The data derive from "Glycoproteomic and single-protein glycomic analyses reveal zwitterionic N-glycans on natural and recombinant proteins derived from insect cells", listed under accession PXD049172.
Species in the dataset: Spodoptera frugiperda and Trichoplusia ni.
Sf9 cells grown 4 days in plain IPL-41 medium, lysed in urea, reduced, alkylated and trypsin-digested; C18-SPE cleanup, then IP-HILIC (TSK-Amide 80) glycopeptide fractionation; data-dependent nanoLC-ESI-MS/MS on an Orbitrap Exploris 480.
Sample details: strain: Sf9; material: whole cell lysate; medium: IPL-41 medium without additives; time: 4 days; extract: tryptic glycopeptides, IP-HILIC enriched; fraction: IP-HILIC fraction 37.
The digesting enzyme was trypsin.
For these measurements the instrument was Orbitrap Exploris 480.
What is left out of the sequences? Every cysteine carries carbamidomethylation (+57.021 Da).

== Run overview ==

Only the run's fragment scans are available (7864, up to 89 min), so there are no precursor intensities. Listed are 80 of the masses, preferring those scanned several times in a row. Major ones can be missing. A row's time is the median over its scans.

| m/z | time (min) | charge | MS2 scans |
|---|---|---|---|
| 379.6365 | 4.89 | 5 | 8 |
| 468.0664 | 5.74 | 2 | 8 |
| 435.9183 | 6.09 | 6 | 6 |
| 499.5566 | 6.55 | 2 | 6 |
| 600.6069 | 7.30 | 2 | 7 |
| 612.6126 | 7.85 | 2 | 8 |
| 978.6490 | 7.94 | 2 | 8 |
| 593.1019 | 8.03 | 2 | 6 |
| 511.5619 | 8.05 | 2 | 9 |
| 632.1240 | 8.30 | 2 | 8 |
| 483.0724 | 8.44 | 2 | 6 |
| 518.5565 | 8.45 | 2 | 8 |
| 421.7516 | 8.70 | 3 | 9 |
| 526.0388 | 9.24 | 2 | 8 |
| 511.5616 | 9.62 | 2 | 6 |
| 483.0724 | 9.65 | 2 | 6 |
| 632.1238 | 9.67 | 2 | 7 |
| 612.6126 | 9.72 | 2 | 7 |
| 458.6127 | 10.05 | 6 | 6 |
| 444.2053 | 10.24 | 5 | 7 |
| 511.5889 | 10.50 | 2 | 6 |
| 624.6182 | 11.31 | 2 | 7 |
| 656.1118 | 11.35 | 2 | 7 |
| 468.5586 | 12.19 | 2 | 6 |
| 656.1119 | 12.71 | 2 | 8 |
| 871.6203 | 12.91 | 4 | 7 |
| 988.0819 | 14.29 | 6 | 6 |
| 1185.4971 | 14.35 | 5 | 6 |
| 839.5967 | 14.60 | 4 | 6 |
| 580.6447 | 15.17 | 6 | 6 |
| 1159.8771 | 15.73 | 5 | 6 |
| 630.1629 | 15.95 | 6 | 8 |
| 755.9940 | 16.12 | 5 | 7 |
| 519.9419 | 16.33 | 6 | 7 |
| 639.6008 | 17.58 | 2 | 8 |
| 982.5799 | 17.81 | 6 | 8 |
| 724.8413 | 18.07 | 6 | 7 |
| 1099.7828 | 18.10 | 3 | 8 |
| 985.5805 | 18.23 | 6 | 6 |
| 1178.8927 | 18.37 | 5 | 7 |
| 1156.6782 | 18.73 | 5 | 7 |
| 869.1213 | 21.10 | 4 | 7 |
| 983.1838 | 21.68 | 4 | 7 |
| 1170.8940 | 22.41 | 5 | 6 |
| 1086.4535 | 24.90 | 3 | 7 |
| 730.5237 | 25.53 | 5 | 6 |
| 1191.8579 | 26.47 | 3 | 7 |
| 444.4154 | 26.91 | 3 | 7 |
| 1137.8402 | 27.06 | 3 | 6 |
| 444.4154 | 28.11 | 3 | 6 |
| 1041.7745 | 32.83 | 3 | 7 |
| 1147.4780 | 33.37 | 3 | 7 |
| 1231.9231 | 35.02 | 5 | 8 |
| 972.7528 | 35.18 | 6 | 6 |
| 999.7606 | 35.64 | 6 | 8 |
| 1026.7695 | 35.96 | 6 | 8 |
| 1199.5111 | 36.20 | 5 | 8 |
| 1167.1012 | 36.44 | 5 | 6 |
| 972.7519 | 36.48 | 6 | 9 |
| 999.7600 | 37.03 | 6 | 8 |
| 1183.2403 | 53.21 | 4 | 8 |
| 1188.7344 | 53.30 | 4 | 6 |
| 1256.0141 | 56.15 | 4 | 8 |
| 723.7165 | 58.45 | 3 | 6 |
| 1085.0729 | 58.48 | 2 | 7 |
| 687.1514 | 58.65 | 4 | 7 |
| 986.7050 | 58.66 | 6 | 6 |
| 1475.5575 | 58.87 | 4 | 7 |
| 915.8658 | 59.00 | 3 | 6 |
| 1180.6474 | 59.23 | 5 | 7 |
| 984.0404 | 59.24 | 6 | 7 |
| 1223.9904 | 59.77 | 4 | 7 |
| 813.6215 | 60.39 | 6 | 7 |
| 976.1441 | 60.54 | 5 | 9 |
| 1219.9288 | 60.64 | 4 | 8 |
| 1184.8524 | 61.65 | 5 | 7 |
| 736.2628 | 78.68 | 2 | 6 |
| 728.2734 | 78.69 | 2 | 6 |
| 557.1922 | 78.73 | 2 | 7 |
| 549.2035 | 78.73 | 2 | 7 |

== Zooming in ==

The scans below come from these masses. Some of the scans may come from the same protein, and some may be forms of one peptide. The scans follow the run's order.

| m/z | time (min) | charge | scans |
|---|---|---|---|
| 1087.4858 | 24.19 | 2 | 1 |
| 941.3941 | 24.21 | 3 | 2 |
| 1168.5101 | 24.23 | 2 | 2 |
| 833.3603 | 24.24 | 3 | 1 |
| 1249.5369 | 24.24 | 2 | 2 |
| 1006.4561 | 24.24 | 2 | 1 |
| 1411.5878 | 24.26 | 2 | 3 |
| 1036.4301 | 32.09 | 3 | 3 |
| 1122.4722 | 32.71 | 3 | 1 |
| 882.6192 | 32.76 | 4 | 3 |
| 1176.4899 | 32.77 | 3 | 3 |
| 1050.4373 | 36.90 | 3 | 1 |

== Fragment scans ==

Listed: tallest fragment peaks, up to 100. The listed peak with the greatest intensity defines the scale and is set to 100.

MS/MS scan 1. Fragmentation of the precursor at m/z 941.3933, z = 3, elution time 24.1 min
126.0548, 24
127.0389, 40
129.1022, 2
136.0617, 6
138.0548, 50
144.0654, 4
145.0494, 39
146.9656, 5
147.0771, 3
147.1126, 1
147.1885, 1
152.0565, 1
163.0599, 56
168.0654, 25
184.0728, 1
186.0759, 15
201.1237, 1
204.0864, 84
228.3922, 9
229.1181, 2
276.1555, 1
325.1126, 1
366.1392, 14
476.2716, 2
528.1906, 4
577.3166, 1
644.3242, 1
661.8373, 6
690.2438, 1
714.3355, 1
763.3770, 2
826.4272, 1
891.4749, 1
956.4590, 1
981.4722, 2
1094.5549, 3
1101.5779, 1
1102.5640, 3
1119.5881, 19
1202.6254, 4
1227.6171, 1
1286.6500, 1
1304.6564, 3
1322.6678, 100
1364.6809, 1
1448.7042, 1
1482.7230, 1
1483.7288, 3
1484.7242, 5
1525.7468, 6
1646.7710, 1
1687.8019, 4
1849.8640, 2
Possible peptides:
- LDISN[+1702.5813]TSIEK (prob. 90%)
Source protein: SFRICE_040026 (SFRICE_040026, A0A2H1WNK9)
Marked peaks: 129.1022 y1-H2O | 138.0548 ox HexNAc fragment | 144.0654 ox HexNAc fragment | 147.1126 y1 | 168.0654 ox HexNAc-2H2O | 186.0759 ox HexNAc-H2O | 201.1237 a2 | 204.0864 ox HexNAc | 229.1181 b2 | 276.1555 y2 | 366.1392 ox HexHexNAc | 476.2716 y4 | 528.1906 ox Hex2HexNAc | 577.3166 y5 | 644.3242 b6 | 661.8373 Y1²⁺ | 714.3355 b7-NH3 | 763.3770 Y2²⁺ | 826.4272 b8-H2O | 891.4749 y8 | 956.4590 b9-NH3 | 1119.5881 Y0 | 1322.6678 Y1 | 1525.7468 Y2 | 1687.8019 Y3 | 1849.8640 Y4

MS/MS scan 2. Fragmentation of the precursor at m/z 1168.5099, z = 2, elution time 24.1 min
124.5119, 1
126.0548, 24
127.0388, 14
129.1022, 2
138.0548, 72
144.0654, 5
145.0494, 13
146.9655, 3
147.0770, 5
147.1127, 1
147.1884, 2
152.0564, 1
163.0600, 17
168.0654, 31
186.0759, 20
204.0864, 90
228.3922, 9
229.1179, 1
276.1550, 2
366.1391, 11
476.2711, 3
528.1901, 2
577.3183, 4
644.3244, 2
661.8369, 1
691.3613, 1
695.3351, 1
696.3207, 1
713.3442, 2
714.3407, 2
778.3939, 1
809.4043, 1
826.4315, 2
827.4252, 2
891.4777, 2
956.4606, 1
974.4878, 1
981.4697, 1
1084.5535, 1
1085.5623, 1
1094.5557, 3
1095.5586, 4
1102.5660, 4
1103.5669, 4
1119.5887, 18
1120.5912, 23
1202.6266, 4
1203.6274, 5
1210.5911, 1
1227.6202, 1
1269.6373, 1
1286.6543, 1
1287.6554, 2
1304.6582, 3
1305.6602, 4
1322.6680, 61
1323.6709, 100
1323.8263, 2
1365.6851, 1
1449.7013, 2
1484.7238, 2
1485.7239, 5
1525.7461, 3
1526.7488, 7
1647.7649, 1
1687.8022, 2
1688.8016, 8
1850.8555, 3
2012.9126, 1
Possible peptides:
- LDISN[+1216.4229]TSIEK (prob. 90%)
Source protein: SFRICE_040026 (SFRICE_040026, A0A2H1WNK9)
Marked peaks: 129.1022 y1-H2O | 138.0548 ox HexNAc fragment | 144.0654 ox HexNAc fragment | 147.1127 y1 | 168.0654 ox HexNAc-2H2O | 186.0759 ox HexNAc-H2O | 204.0864 ox HexNAc | 229.1179 b2 | 276.1550 y2 | 366.1391 ox HexHexNAc | 476.2711 y4 | 528.1901 ox Hex2HexNAc | 577.3183 y5 | 644.3244 b6 | 661.8369 Y1²⁺ | 691.3613 y6 | 713.3442 b7-H2O | 778.3939 y7 | 826.4315 b8-H2O | 891.4777 y8 | 956.4606 b9-NH3 | 1119.5887 Y0 | 1120.5912 Y0+i | 1322.6680 Y1 | 1525.7461 Y2 | 1687.8022 Y3

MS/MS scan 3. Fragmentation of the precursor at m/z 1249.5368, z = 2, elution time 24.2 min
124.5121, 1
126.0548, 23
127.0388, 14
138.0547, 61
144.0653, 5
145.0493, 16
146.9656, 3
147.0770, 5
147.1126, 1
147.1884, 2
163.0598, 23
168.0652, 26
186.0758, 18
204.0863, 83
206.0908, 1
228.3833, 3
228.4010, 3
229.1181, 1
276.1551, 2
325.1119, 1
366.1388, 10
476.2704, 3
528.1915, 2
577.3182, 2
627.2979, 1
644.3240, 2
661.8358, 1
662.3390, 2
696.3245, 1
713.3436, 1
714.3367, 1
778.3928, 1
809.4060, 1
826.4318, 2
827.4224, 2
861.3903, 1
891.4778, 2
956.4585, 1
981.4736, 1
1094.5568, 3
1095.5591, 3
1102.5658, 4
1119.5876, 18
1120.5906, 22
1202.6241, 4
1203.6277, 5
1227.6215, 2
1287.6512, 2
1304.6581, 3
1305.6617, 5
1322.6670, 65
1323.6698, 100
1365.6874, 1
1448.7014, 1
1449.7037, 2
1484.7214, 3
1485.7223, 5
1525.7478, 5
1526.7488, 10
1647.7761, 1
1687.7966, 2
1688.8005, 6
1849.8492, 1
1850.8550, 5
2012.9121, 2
Possible peptides:
- LDISN[+1378.4757]TSIEK (prob. 90%)
Source protein: SFRICE_040026 (SFRICE_040026, A0A2H1WNK9)
Marked peaks: 138.0547 ox HexNAc fragment | 144.0653 ox HexNAc fragment | 147.1126 y1 | 168.0652 ox HexNAc-2H2O | 186.0758 ox HexNAc-H2O | 204.0863 ox HexNAc | 229.1181 b2 | 276.1551 y2 | 366.1388 ox HexHexNAc | 476.2704 y4 | 528.1915 ox Hex2HexNAc | 577.3182 y5 | 627.2979 b6-NH3 | 644.3240 b6 | 661.8358 Y1²⁺ | 713.3436 b7-H2O | 778.3928 y7 | 826.4318 b8-H2O | 891.4778 y8 | 956.4585 b9-NH3 | 1119.5876 Y0 | 1120.5906 Y0+i | 1322.6670 Y1 | 1323.6698 Y1+i | 1525.7478 Y2 | 1687.7966 Y3 | 1849.8492 Y4

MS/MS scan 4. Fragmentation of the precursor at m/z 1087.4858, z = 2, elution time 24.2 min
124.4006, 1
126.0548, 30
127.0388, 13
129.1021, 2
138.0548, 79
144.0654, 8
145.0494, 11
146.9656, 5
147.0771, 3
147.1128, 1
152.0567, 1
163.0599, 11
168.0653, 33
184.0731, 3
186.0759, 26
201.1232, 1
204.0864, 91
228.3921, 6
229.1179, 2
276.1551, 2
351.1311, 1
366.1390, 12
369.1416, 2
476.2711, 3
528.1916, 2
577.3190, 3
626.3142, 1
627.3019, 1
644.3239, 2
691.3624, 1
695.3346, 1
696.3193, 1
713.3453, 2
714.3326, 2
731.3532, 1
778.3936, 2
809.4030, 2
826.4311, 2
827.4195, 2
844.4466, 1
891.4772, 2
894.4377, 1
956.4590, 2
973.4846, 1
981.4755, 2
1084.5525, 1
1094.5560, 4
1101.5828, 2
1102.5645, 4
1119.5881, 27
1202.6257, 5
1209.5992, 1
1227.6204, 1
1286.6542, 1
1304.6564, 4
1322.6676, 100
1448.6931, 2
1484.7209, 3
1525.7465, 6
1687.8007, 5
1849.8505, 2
Possible peptides:
- LDISN[+1054.3700]TSIEK (prob. 90%)
Source protein: SFRICE_040026 (SFRICE_040026, A0A2H1WNK9)
Marked peaks: 129.1021 y1-H2O | 138.0548 ox HexNAc fragment | 144.0654 ox HexNAc fragment | 147.1128 y1 | 168.0653 ox HexNAc-2H2O | 186.0759 ox HexNAc-H2O | 201.1232 a2 | 204.0864 ox HexNAc | 229.1179 b2 | 276.1551 y2 | 366.1390 ox HexHexNAc | 476.2711 y4 | 528.1916 ox Hex2HexNAc | 577.3190 y5 | 626.3142 b6-H2O | 627.3019 b6-NH3 | 644.3239 b6 | 691.3624 y6 | 713.3453 b7-H2O | 714.3326 b7-NH3 | 731.3532 b7 | 778.3936 y7 | 826.4311 b8-H2O | 827.4195 b8-NH3 | 844.4466 b8 | 891.4772 y8 | 956.4590 b9-NH3 | 973.4846 b9 | 1119.5881 Y0 | 1322.6676 Y1 | 1525.7465 Y2 | 1687.8007 Y3 | 1849.8505 Y4

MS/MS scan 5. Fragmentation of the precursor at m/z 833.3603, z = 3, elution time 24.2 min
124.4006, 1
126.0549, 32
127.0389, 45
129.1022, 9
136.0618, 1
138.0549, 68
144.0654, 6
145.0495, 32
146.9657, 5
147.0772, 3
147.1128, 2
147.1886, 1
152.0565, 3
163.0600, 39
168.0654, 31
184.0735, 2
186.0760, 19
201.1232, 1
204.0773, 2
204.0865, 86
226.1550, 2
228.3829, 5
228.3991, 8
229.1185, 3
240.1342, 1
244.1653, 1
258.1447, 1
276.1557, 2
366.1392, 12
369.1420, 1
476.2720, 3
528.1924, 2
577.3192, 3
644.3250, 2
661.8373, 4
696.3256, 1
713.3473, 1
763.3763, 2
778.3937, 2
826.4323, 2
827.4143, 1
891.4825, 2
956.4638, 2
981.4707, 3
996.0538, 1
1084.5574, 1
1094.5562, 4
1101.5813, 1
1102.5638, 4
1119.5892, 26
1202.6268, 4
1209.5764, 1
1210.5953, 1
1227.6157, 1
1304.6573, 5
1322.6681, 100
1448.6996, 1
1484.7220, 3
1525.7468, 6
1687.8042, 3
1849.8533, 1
Possible peptides:
- LDISN[+1378.4757]TSIEK (prob. 90%)
Source protein: SFRICE_040026 (SFRICE_040026, A0A2H1WNK9)
Marked peaks: 129.1022 y1-H2O | 138.0549 ox HexNAc fragment | 144.0654 ox HexNAc fragment | 147.1128 y1 | 168.0654 ox HexNAc-2H2O | 186.0760 ox HexNAc-H2O | 201.1232 a2 | 204.0865 ox HexNAc | 229.1185 b2 | 258.1447 y2-H2O | 276.1557 y2 | 366.1392 ox HexHexNAc | 476.2720 y4 | 528.1924 ox Hex2HexNAc | 577.3192 y5 | 644.3250 b6 | 661.8373 Y1²⁺ | 713.3473 b7-H2O | 763.3763 Y2²⁺ | 778.3937 y7 | 826.4323 b8-H2O | 827.4143 b8-NH3 | 891.4825 y8 | 956.4638 b9-NH3 | 1119.5892 Y0 | 1322.6681 Y1 | 1525.7468 Y2 | 1687.8042 Y3 | 1849.8533 Y4

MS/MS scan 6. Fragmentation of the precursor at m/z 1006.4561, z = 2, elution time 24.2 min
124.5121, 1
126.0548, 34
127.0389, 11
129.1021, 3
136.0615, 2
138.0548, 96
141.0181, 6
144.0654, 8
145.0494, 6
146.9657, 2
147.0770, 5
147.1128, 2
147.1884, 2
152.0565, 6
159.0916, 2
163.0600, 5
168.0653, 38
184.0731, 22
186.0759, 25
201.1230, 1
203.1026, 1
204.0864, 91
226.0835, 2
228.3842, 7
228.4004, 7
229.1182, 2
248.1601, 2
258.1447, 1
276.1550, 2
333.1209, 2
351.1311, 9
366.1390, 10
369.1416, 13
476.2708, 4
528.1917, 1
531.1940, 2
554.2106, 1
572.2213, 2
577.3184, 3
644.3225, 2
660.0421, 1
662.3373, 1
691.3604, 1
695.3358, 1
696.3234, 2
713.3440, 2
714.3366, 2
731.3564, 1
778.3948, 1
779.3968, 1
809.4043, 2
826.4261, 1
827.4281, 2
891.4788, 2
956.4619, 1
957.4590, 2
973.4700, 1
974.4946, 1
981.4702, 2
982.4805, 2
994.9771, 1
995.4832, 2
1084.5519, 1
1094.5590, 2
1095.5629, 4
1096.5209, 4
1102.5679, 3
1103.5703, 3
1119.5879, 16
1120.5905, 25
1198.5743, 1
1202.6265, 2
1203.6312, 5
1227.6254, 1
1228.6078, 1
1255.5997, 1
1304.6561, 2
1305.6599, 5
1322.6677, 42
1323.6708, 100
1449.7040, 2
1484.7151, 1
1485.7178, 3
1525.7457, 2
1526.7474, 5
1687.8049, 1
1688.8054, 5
Possible peptides:
- LDISN[+892.3172]TSIEK (prob. 90%)
Source protein: SFRICE_040026 (SFRICE_040026, A0A2H1WNK9)
Marked peaks: 129.1021 y1-H2O | 138.0548 ox HexNAc fragment | 144.0654 ox HexNAc fragment | 147.1128 y1 | 168.0653 ox HexNAc-2H2O | 186.0759 ox HexNAc-H2O | 201.1230 a2 | 204.0864 ox HexNAc | 229.1182 b2 | 258.1447 y2-H2O | 276.1550 y2 | 366.1390 ox HexHexNAc | 476.2708 y4 | 528.1917 ox Hex2HexNAc | 577.3184 y5 | 644.3225 b6 | 691.3604 y6 | 713.3440 b7-H2O | 714.3366 b7-NH3 | 731.3564 b7 | 778.3948 y7 | 826.4261 b8-H2O | 891.4788 y8 | 956.4619 b9-NH3 | 957.4590 b9-NH3+i | 1119.5879 Y0 | 1322.6677 Y1 | 1525.7457 Y2 | 1687.8049 Y3

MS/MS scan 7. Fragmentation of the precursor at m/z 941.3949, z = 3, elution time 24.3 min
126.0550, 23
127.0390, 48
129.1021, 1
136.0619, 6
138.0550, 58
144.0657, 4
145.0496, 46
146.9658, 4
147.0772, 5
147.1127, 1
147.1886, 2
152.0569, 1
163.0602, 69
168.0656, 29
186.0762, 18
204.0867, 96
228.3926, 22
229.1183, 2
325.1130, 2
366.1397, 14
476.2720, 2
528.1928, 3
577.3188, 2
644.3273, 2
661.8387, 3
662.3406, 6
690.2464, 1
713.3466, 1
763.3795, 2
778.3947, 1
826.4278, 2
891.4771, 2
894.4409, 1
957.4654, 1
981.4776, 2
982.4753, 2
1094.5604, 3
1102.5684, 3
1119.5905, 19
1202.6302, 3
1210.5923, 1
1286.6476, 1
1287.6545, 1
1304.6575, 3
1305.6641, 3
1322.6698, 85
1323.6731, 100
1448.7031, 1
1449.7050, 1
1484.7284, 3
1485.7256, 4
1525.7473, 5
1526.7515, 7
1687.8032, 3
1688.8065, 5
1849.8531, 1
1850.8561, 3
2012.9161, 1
Possible peptides:
- LDISN[+1702.5813]TSIEK (prob. 90%)
Source protein: SFRICE_040026 (SFRICE_040026, A0A2H1WNK9)
Marked peaks: 129.1021 y1-H2O | 138.0550 ox HexNAc fragment | 144.0657 ox HexNAc fragment | 147.1127 y1 | 168.0656 ox HexNAc-2H2O | 186.0762 ox HexNAc-H2O | 204.0867 ox HexNAc | 229.1183 b2 | 366.1397 ox HexHexNAc | 476.2720 y4 | 528.1928 ox Hex2HexNAc | 577.3188 y5 | 644.3273 b6 | 661.8387 Y1²⁺ | 713.3466 b7-H2O | 763.3795 Y2²⁺ | 778.3947 y7 | 826.4278 b8-H2O | 891.4771 y8 | 1119.5905 Y0 | 1322.6698 Y1 | 1323.6731 Y1+i | 1525.7473 Y2 | 1526.7515 Y2+i | 1687.8032 Y3 | 1688.8065 Y3+i | 1849.8531 Y4

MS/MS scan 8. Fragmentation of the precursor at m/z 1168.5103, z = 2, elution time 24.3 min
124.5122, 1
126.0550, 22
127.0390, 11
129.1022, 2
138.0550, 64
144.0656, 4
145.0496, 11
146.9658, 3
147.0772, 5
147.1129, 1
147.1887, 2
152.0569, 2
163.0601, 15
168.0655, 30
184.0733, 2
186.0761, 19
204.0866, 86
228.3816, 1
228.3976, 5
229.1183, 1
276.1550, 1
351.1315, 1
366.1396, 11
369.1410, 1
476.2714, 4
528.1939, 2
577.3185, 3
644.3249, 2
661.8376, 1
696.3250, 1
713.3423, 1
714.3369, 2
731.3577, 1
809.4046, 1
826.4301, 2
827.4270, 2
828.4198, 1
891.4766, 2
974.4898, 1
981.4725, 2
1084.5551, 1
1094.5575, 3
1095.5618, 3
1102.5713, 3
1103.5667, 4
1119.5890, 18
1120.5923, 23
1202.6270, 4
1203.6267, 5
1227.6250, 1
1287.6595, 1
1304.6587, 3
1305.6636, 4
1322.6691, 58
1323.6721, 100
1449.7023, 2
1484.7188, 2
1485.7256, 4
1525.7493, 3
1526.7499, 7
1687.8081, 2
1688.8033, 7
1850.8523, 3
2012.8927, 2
Possible peptides:
- LDISN[+1216.4229]TSIEK (prob. 90%)
Source protein: SFRICE_040026 (SFRICE_040026, A0A2H1WNK9)
Marked peaks: 129.1022 y1-H2O | 138.0550 ox HexNAc fragment | 144.0656 ox HexNAc fragment | 147.1129 y1 | 168.0655 ox HexNAc-2H2O | 186.0761 ox HexNAc-H2O | 204.0866 ox HexNAc | 229.1183 b2 | 276.1550 y2 | 366.1396 ox HexHexNAc | 476.2714 y4 | 528.1939 ox Hex2HexNAc | 577.3185 y5 | 644.3249 b6 | 661.8376 Y1²⁺ | 713.3423 b7-H2O | 714.3369 b7-NH3 | 731.3577 b7 | 826.4301 b8-H2O | 891.4766 y8 | 1119.5890 Y0 | 1120.5923 Y0+i | 1322.6691 Y1 | 1525.7493 Y2 | 1687.8081 Y3

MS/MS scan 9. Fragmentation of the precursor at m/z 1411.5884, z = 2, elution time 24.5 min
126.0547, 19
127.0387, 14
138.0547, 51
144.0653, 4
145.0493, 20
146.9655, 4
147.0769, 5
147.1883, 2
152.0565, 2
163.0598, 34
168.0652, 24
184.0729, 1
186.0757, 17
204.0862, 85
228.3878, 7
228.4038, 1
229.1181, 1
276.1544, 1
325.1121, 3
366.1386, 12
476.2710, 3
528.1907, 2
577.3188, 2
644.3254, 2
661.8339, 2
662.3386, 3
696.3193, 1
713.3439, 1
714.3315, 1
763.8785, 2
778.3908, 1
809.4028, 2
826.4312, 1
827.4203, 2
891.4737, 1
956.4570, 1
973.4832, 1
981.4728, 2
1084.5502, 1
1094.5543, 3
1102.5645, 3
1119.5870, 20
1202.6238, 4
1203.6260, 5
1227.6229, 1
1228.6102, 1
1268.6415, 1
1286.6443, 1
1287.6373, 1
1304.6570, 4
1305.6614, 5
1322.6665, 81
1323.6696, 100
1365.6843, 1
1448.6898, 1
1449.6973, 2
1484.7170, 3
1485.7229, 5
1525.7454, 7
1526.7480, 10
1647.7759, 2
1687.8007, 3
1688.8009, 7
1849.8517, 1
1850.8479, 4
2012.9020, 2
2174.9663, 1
Possible peptides:
- LDISN[+1702.5813]TSIEK (prob. 90%)
Source protein: SFRICE_040026 (SFRICE_040026, A0A2H1WNK9)
Marked peaks: 138.0547 ox HexNAc fragment | 144.0653 ox HexNAc fragment | 168.0652 ox HexNAc-2H2O | 186.0757 ox HexNAc-H2O | 204.0862 ox HexNAc | 229.1181 b2 | 276.1544 y2 | 366.1386 ox HexHexNAc | 476.2710 y4 | 528.1907 ox Hex2HexNAc | 577.3188 y5 | 644.3254 b6 | 661.8339 Y1²⁺ | 662.3386 Y1²⁺+i | 713.3439 b7-H2O | 714.3315 b7-NH3 | 778.3908 y7 | 826.4312 b8-H2O | 827.4203 b8-NH3 | 891.4737 y8 | 956.4570 b9-NH3 | 973.4832 b9 | 1119.5870 Y0 | 1322.6665 Y1 | 1323.6696 Y1+i | 1525.7454 Y2 | 1526.7480 Y2+i | 1687.8007 Y3 | 1688.8009 Y3+i | 1849.8517 Y4

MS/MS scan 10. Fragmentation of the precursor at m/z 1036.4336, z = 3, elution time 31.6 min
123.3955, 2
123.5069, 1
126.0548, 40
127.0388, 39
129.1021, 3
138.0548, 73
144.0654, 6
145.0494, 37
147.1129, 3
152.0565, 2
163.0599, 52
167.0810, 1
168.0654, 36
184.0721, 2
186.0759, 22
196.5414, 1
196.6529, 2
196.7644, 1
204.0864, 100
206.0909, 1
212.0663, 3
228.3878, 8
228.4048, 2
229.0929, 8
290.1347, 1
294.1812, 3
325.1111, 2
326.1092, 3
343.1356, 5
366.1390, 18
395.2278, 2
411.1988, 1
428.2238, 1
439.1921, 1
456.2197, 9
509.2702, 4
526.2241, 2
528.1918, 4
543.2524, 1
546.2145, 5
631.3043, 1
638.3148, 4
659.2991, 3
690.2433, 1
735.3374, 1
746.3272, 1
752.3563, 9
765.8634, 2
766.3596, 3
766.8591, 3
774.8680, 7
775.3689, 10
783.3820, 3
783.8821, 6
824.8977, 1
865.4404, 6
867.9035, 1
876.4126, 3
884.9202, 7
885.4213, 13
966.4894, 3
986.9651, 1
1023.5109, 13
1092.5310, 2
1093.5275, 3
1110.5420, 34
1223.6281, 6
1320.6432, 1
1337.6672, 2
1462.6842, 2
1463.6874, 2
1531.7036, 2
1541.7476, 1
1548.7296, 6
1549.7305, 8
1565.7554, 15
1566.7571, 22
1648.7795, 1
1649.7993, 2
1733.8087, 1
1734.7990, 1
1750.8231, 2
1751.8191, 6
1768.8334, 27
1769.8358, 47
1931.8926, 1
Possible peptides:
- NNN[+1540.5285]ISGTLNENTFK selected as M+1 (prob. 90%)
Source protein: SFRICE_040026 (SFRICE_040026, A0A2H1WNK9)
Marked peaks: 129.1021 y1-H2O | 138.0548 ox HexNAc fragment | 144.0654 ox HexNAc fragment | 147.1129 y1 | 168.0654 ox HexNAc-2H2O | 186.0759 ox HexNAc-H2O | 204.0864 ox HexNAc | 212.0663 b2-NH3 | 229.0929 b2 | 294.1812 y2 | 326.1092 b3-NH3 | 343.1356 b3 | 366.1390 ox HexHexNAc | 395.2278 y3 | 428.2238 a4 | 439.1921 b4-NH3 | 456.2197 b4 | 509.2702 y4 | 526.2241 b5-NH3 | 528.1918 ox Hex2HexNAc | 543.2524 b5 | 638.3148 y5 | 735.3374 y6-NH3 | 752.3563 y6 | 783.3820 Y0²⁺ | 783.8821 Y0²⁺+i | 865.4404 y7 | 884.9202 Y1²⁺ | 885.4213 Y1²⁺+i | 966.4894 y8 | 1023.5109 y9 | 1092.5310 y10-H2O | 1093.5275 y10-H2O+i | 1110.5420 y10 | 1223.6281 y11 | 1320.6432 y12-NH3 | 1337.6672 y12 | 1565.7554 Y0 | 1566.7571 Y0+i | 1768.8334 Y1 | 1769.8358 Y1+i

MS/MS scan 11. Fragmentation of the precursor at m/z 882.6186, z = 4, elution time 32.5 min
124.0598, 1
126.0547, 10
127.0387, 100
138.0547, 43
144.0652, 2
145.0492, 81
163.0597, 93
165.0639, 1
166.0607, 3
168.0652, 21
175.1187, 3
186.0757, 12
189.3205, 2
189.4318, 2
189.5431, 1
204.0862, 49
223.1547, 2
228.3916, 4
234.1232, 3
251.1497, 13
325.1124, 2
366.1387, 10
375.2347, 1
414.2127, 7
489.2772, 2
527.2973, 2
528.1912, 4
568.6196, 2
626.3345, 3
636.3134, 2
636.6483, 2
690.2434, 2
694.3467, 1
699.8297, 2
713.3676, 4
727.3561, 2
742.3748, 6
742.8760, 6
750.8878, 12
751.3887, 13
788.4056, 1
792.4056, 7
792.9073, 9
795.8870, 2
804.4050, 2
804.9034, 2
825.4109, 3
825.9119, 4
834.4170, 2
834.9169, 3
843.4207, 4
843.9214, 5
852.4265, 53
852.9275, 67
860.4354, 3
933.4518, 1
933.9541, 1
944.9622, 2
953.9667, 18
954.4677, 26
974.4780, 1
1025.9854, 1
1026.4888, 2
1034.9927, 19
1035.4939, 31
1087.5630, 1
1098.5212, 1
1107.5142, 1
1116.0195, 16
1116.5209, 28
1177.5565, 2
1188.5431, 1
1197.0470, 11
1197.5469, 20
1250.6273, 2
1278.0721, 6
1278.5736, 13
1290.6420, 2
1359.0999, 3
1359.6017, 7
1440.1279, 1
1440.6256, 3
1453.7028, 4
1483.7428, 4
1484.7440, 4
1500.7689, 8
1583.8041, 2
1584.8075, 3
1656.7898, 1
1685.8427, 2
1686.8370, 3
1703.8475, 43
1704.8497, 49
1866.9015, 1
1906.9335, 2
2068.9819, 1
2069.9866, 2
Possible peptides:
- LHYLN[+2026.6870]FSHNSIR (prob. 90%)
Source protein: SFRICE_040026 (SFRICE_040026, A0A2H1WNK9)
Marked peaks: 138.0547 ox HexNAc fragment | 144.0652 ox HexNAc fragment | 168.0652 ox HexNAc-2H2O | 175.1187 y1 | 186.0757 ox HexNAc-H2O | 204.0862 ox HexNAc | 223.1547 a2 | 251.1497 b2 | 366.1387 ox HexHexNAc | 375.2347 y3 | 414.2127 b3 | 489.2772 y4 | 527.2973 b4 | 528.1912 ox Hex2HexNAc | 568.6196 Y1³⁺ | 626.3345 y5 | 636.3134 Y2³⁺ | 636.6483 Y2³⁺+i | 694.3467 y11²⁺ | 713.3676 y6 | 750.8878 Y0²⁺ | 751.3887 Y0²⁺+i | 788.4056 b6 | 852.4265 Y1²⁺ | 852.9275 Y1²⁺+i | 860.4354 y7 | 953.9667 Y2²⁺ | 954.4677 Y2²⁺+i | 974.4780 y8 | 1034.9927 Y3²⁺ | 1035.4939 Y3²⁺+i | 1087.5630 y9 | 1116.0195 Y4²⁺ | 1116.5209 Y4²⁺+i | 1197.0470 Y5²⁺ | 1197.5469 Y5²⁺+i | 1250.6273 y10 | 1500.7689 Y0 | 1703.8475 Y1 | 1704.8497 Y1+i | 1906.9335 Y2 | 2068.9819 Y3 | 2069.9866 Y3+i

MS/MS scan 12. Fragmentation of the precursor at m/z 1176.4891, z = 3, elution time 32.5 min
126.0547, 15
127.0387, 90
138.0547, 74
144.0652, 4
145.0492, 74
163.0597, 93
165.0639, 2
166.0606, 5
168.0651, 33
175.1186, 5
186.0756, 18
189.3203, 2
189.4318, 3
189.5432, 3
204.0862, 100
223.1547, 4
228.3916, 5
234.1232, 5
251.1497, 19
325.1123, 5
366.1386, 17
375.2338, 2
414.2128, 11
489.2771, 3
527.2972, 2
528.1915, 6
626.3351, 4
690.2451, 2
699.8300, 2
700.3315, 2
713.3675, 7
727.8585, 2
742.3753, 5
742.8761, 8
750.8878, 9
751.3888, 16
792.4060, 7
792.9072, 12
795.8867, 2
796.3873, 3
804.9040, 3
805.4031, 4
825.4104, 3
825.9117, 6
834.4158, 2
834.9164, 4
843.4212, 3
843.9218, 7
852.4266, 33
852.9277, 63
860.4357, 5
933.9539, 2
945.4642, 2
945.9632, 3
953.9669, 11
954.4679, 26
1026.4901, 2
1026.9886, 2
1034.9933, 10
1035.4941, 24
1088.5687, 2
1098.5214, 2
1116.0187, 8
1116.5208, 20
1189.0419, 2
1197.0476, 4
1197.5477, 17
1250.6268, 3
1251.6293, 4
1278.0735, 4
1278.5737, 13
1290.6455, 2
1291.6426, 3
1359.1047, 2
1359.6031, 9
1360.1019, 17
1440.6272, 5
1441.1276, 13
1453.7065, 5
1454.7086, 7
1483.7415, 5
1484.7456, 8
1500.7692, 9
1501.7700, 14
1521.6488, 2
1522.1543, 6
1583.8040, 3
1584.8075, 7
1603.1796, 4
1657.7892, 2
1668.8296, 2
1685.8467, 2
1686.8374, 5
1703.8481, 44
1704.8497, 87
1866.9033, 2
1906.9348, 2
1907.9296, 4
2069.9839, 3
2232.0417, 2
Possible peptides:
- LHYLN[+2026.6870]FSHNSIR (prob. 90%)
Source protein: SFRICE_040026 (SFRICE_040026, A0A2H1WNK9)
Marked peaks: 138.0547 ox HexNAc fragment | 144.0652 ox HexNAc fragment | 168.0651 ox HexNAc-2H2O | 175.1186 y1 | 186.0756 ox HexNAc-H2O | 204.0862 ox HexNAc | 223.1547 a2 | 251.1497 b2 | 366.1386 ox HexHexNAc | 375.2338 y3 | 414.2128 b3 | 489.2771 y4 | 527.2972 b4 | 528.1915 ox Hex2HexNAc | 626.3351 y5 | 713.3675 y6 | 750.8878 Y0²⁺ | 751.3888 Y0²⁺+i | 852.4266 Y1²⁺ | 852.9277 Y1²⁺+i | 860.4357 y7 | 953.9669 Y2²⁺ | 1034.9933 Y3²⁺ | 1116.0187 Y4²⁺ | 1197.0476 Y5²⁺ | 1250.6268 y10 | 1251.6293 y10+i | 1500.7692 Y0 | 1501.7700 Y0+i | 1703.8481 Y1 | 1704.8497 Y1+i | 1906.9348 Y2 | 1907.9296 Y2+i

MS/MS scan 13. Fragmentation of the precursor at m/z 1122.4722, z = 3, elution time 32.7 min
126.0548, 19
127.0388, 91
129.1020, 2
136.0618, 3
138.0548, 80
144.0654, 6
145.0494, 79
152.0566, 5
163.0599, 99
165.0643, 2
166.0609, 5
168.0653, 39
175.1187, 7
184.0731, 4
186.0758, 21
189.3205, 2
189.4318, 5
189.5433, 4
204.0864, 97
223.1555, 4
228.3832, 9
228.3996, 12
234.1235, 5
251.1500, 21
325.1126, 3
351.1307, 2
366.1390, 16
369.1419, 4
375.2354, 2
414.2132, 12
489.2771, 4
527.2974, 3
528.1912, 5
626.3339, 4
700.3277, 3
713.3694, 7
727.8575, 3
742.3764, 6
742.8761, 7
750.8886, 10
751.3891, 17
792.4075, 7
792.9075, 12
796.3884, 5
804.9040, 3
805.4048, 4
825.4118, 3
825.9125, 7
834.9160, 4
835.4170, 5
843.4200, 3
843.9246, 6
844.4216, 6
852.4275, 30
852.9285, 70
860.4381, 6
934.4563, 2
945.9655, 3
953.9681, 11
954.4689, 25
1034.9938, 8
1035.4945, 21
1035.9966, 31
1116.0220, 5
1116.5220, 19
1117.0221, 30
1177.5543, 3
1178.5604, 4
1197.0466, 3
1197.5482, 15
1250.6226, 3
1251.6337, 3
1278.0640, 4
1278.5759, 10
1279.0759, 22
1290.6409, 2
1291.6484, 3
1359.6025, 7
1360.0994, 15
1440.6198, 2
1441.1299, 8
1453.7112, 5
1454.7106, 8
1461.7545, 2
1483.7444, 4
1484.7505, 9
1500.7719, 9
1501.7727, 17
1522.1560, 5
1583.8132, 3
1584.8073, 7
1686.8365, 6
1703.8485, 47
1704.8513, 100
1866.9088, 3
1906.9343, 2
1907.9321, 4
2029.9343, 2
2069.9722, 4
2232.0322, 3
Possible peptides:
- LHYLN[+1864.6342]FSHNSIR (prob. 90%)
Source protein: SFRICE_040026 (SFRICE_040026, A0A2H1WNK9)
Marked peaks: 138.0548 ox HexNAc fragment | 144.0654 ox HexNAc fragment | 168.0653 ox HexNAc-2H2O | 175.1187 y1 | 186.0758 ox HexNAc-H2O | 204.0864 ox HexNAc | 223.1555 a2 | 251.1500 b2 | 366.1390 ox HexHexNAc | 375.2354 y3 | 414.2132 b3 | 489.2771 y4 | 527.2974 b4 | 528.1912 ox Hex2HexNAc | 626.3339 y5 | 713.3694 y6 | 750.8886 Y0²⁺ | 751.3891 Y0²⁺+i | 852.4275 Y1²⁺ | 860.4381 y7 | 953.9681 Y2²⁺ | 954.4689 Y2²⁺+i | 1034.9938 Y3²⁺ | 1116.0220 Y4²⁺ | 1197.0466 Y5²⁺ | 1250.6226 y10 | 1251.6337 y10+i | 1500.7719 Y0 | 1703.8485 Y1 | 1906.9343 Y2 | 1907.9321 Y2+i

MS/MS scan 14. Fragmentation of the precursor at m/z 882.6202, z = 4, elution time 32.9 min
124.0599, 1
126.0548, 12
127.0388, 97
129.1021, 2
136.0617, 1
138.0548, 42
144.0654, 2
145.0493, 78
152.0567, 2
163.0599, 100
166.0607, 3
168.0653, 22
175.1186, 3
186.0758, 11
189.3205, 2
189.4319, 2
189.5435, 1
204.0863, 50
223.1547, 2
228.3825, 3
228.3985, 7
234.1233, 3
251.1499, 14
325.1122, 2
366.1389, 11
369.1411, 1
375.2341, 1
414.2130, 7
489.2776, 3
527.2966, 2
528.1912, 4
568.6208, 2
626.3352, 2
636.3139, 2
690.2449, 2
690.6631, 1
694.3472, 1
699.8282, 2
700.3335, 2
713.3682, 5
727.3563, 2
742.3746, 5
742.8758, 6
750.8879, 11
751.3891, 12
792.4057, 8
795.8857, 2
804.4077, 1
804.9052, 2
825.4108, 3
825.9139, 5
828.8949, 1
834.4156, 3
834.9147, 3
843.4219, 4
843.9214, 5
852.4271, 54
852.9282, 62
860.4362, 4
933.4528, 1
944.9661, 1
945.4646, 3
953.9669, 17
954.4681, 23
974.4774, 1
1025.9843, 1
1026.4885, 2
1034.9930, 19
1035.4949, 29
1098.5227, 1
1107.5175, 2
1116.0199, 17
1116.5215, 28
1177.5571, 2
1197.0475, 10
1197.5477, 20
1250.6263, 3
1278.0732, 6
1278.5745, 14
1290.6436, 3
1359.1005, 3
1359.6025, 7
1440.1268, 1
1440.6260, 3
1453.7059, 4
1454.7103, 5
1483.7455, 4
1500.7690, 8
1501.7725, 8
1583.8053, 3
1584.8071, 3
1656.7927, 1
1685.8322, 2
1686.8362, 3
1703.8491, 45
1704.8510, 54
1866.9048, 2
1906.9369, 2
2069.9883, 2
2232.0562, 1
Possible peptides:
- LHYLN[+2026.6870]FSHNSIR (prob. 90%)
Source protein: SFRICE_040026 (SFRICE_040026, A0A2H1WNK9)
Marked peaks: 138.0548 ox HexNAc fragment | 144.0654 ox HexNAc fragment | 168.0653 ox HexNAc-2H2O | 175.1186 y1 | 186.0758 ox HexNAc-H2O | 204.0863 ox HexNAc | 223.1547 a2 | 251.1499 b2 | 366.1389 ox HexHexNAc | 375.2341 y3 | 414.2130 b3 | 489.2776 y4 | 527.2966 b4 | 528.1912 ox Hex2HexNAc | 568.6208 Y1³⁺ | 626.3352 y5 | 636.3139 Y2³⁺ | 694.3472 y11²⁺ | 713.3682 y6 | 750.8879 Y0²⁺ | 751.3891 Y0²⁺+i | 852.4271 Y1²⁺ | 852.9282 Y1²⁺+i | 860.4362 y7 | 953.9669 Y2²⁺ | 954.4681 Y2²⁺+i | 974.4774 y8 | 1034.9930 Y3²⁺ | 1035.4949 Y3²⁺+i | 1116.0199 Y4²⁺ | 1116.5215 Y4²⁺+i | 1197.0475 Y5²⁺ | 1197.5477 Y5²⁺+i | 1250.6263 y10 | 1500.7690 Y0 | 1501.7725 Y0+i | 1703.8491 Y1 | 1704.8510 Y1+i | 1906.9369 Y2

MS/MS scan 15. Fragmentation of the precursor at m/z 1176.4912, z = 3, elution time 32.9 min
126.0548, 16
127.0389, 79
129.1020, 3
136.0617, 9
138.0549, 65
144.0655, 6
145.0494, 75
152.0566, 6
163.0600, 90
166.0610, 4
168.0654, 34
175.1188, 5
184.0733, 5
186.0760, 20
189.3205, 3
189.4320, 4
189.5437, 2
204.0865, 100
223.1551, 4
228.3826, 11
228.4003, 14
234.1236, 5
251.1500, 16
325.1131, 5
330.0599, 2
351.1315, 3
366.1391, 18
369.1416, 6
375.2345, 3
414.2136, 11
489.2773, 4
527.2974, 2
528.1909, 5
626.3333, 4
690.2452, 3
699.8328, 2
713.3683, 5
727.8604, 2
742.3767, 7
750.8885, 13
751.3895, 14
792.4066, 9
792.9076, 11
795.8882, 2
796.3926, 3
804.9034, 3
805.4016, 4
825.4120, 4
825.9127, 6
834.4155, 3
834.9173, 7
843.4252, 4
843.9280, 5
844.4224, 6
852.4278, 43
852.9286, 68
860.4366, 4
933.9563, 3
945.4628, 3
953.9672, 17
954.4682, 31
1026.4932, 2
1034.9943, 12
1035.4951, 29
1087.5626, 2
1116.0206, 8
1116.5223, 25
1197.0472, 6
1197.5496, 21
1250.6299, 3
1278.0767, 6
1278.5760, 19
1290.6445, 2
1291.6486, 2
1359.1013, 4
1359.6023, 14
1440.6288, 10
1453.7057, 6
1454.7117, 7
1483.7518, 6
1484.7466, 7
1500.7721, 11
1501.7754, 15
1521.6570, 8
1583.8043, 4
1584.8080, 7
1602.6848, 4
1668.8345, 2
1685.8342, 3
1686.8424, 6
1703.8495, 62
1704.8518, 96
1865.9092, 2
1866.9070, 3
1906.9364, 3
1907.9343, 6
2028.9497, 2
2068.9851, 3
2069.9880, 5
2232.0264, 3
Possible peptides:
- LHYLN[+2026.6870]FSHNSIR (prob. 90%)
Source protein: SFRICE_040026 (SFRICE_040026, A0A2H1WNK9)
Marked peaks: 138.0549 ox HexNAc fragment | 144.0655 ox HexNAc fragment | 168.0654 ox HexNAc-2H2O | 175.1188 y1 | 186.0760 ox HexNAc-H2O | 204.0865 ox HexNAc | 223.1551 a2 | 251.1500 b2 | 366.1391 ox HexHexNAc | 375.2345 y3 | 414.2136 b3 | 489.2773 y4 | 527.2974 b4 | 528.1909 ox Hex2HexNAc | 626.3333 y5 | 713.3683 y6 | 750.8885 Y0²⁺ | 751.3895 Y0²⁺+i | 852.4278 Y1²⁺ | 852.9286 Y1²⁺+i | 860.4366 y7 | 953.9672 Y2²⁺ | 954.4682 Y2²⁺+i | 1034.9943 Y3²⁺ | 1035.4951 Y3²⁺+i | 1087.5626 y9 | 1116.0206 Y4²⁺ | 1197.0472 Y5²⁺ | 1250.6299 y10 | 1500.7721 Y0 | 1501.7754 Y0+i | 1703.8495 Y1 | 1704.8518 Y1+i | 1906.9364 Y2 | 1907.9343 Y2+i | 2068.9851 Y3 | 2069.9880 Y3+i

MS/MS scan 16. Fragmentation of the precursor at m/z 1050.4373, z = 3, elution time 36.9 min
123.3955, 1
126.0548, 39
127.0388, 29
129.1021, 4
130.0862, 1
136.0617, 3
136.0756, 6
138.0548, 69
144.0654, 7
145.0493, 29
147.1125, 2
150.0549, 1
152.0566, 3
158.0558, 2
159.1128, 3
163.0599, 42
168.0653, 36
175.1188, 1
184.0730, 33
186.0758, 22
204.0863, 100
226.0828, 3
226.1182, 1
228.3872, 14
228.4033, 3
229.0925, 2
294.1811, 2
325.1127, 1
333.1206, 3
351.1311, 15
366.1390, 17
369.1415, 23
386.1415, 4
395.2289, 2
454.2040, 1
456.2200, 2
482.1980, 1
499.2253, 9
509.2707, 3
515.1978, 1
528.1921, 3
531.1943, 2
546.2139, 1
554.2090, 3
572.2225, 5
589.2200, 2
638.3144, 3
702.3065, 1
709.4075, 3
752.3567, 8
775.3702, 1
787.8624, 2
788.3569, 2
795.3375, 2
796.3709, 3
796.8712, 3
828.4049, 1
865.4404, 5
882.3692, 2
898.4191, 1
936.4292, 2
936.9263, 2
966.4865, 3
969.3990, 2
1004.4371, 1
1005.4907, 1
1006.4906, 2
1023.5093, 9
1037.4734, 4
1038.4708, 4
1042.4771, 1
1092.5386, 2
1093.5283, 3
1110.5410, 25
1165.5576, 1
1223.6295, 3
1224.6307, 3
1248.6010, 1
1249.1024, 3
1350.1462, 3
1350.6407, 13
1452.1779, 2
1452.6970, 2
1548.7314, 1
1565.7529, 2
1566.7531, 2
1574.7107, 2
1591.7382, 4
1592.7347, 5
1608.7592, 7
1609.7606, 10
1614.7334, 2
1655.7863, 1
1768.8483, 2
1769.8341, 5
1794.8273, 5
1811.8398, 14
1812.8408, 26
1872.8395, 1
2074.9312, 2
Possible peptides:
- NNN[+1581.5551]ISGTLNENTFK selected as M+2 (prob. 90%)
Source protein: SFRICE_040026 (SFRICE_040026, A0A2H1WNK9)
Marked peaks: 129.1021 y1-H2O | 130.0862 y1-NH3 | 138.0548 ox HexNAc fragment | 144.0654 ox HexNAc fragment | 147.1125 y1 | 168.0653 ox HexNAc-2H2O | 186.0758 ox HexNAc-H2O | 204.0863 ox HexNAc | 229.0925 b2 | 294.1811 y2 | 366.1390 ox HexHexNAc | 395.2289 y3 | 456.2200 b4 | 509.2707 y4 | 528.1921 ox Hex2HexNAc | 638.3144 y5 | 752.3567 y6 | 865.4404 y7 | 966.4865 y8 | 1005.4907 y9-H2O | 1006.4906 y9-NH3 | 1023.5093 y9 | 1092.5386 y10-H2O | 1110.5410 y10 | 1223.6295 y11 | 1224.6307 y11+i | 1565.7529 Y0 | 1566.7531 Y0+i | 1768.8483 Y1

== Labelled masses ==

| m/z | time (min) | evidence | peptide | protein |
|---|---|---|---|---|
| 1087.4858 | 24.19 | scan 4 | LDISN[+1054.3700]TSIEK | SFRICE_040026 (A0A2H1WNK9) |
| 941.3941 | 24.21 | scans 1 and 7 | LDISN[+1702.5813]TSIEK | SFRICE_040026 (A0A2H1WNK9) |
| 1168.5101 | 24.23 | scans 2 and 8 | LDISN[+1216.4229]TSIEK | SFRICE_040026 (A0A2H1WNK9) |
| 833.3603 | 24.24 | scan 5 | LDISN[+1378.4757]TSIEK | SFRICE_040026 (A0A2H1WNK9) |
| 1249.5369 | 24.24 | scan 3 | LDISN[+1378.4757]TSIEK | SFRICE_040026 (A0A2H1WNK9) |
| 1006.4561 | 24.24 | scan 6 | LDISN[+892.3172]TSIEK | SFRICE_040026 (A0A2H1WNK9) |
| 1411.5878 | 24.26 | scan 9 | LDISN[+1702.5813]TSIEK | SFRICE_040026 (A0A2H1WNK9) |
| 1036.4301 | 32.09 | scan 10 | NNN[+1540.5285]ISGTLNENTFK selected as M+1 | SFRICE_040026 (A0A2H1WNK9) |
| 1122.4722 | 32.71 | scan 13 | LHYLN[+1864.6342]FSHNSIR | SFRICE_040026 (A0A2H1WNK9) |
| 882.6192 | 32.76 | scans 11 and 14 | LHYLN[+2026.6870]FSHNSIR | SFRICE_040026 (A0A2H1WNK9) |
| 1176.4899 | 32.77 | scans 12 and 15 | LHYLN[+2026.6870]FSHNSIR | SFRICE_040026 (A0A2H1WNK9) |
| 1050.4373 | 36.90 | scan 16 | NNN[+1581.5551]ISGTLNENTFK selected as M+2 | SFRICE_040026 (A0A2H1WNK9) |

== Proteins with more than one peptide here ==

- Scans 1, 2, 3, 4, 5, 6, 7, 8, 9, 10, 11, 12, 13, 14, 15 and 16: 3 peptides of SFRICE_040026 (SFRICE_040026, A0A2H1WNK9). These scans cover residues 128-137, 320-331 and 350-363 of its 938 residues.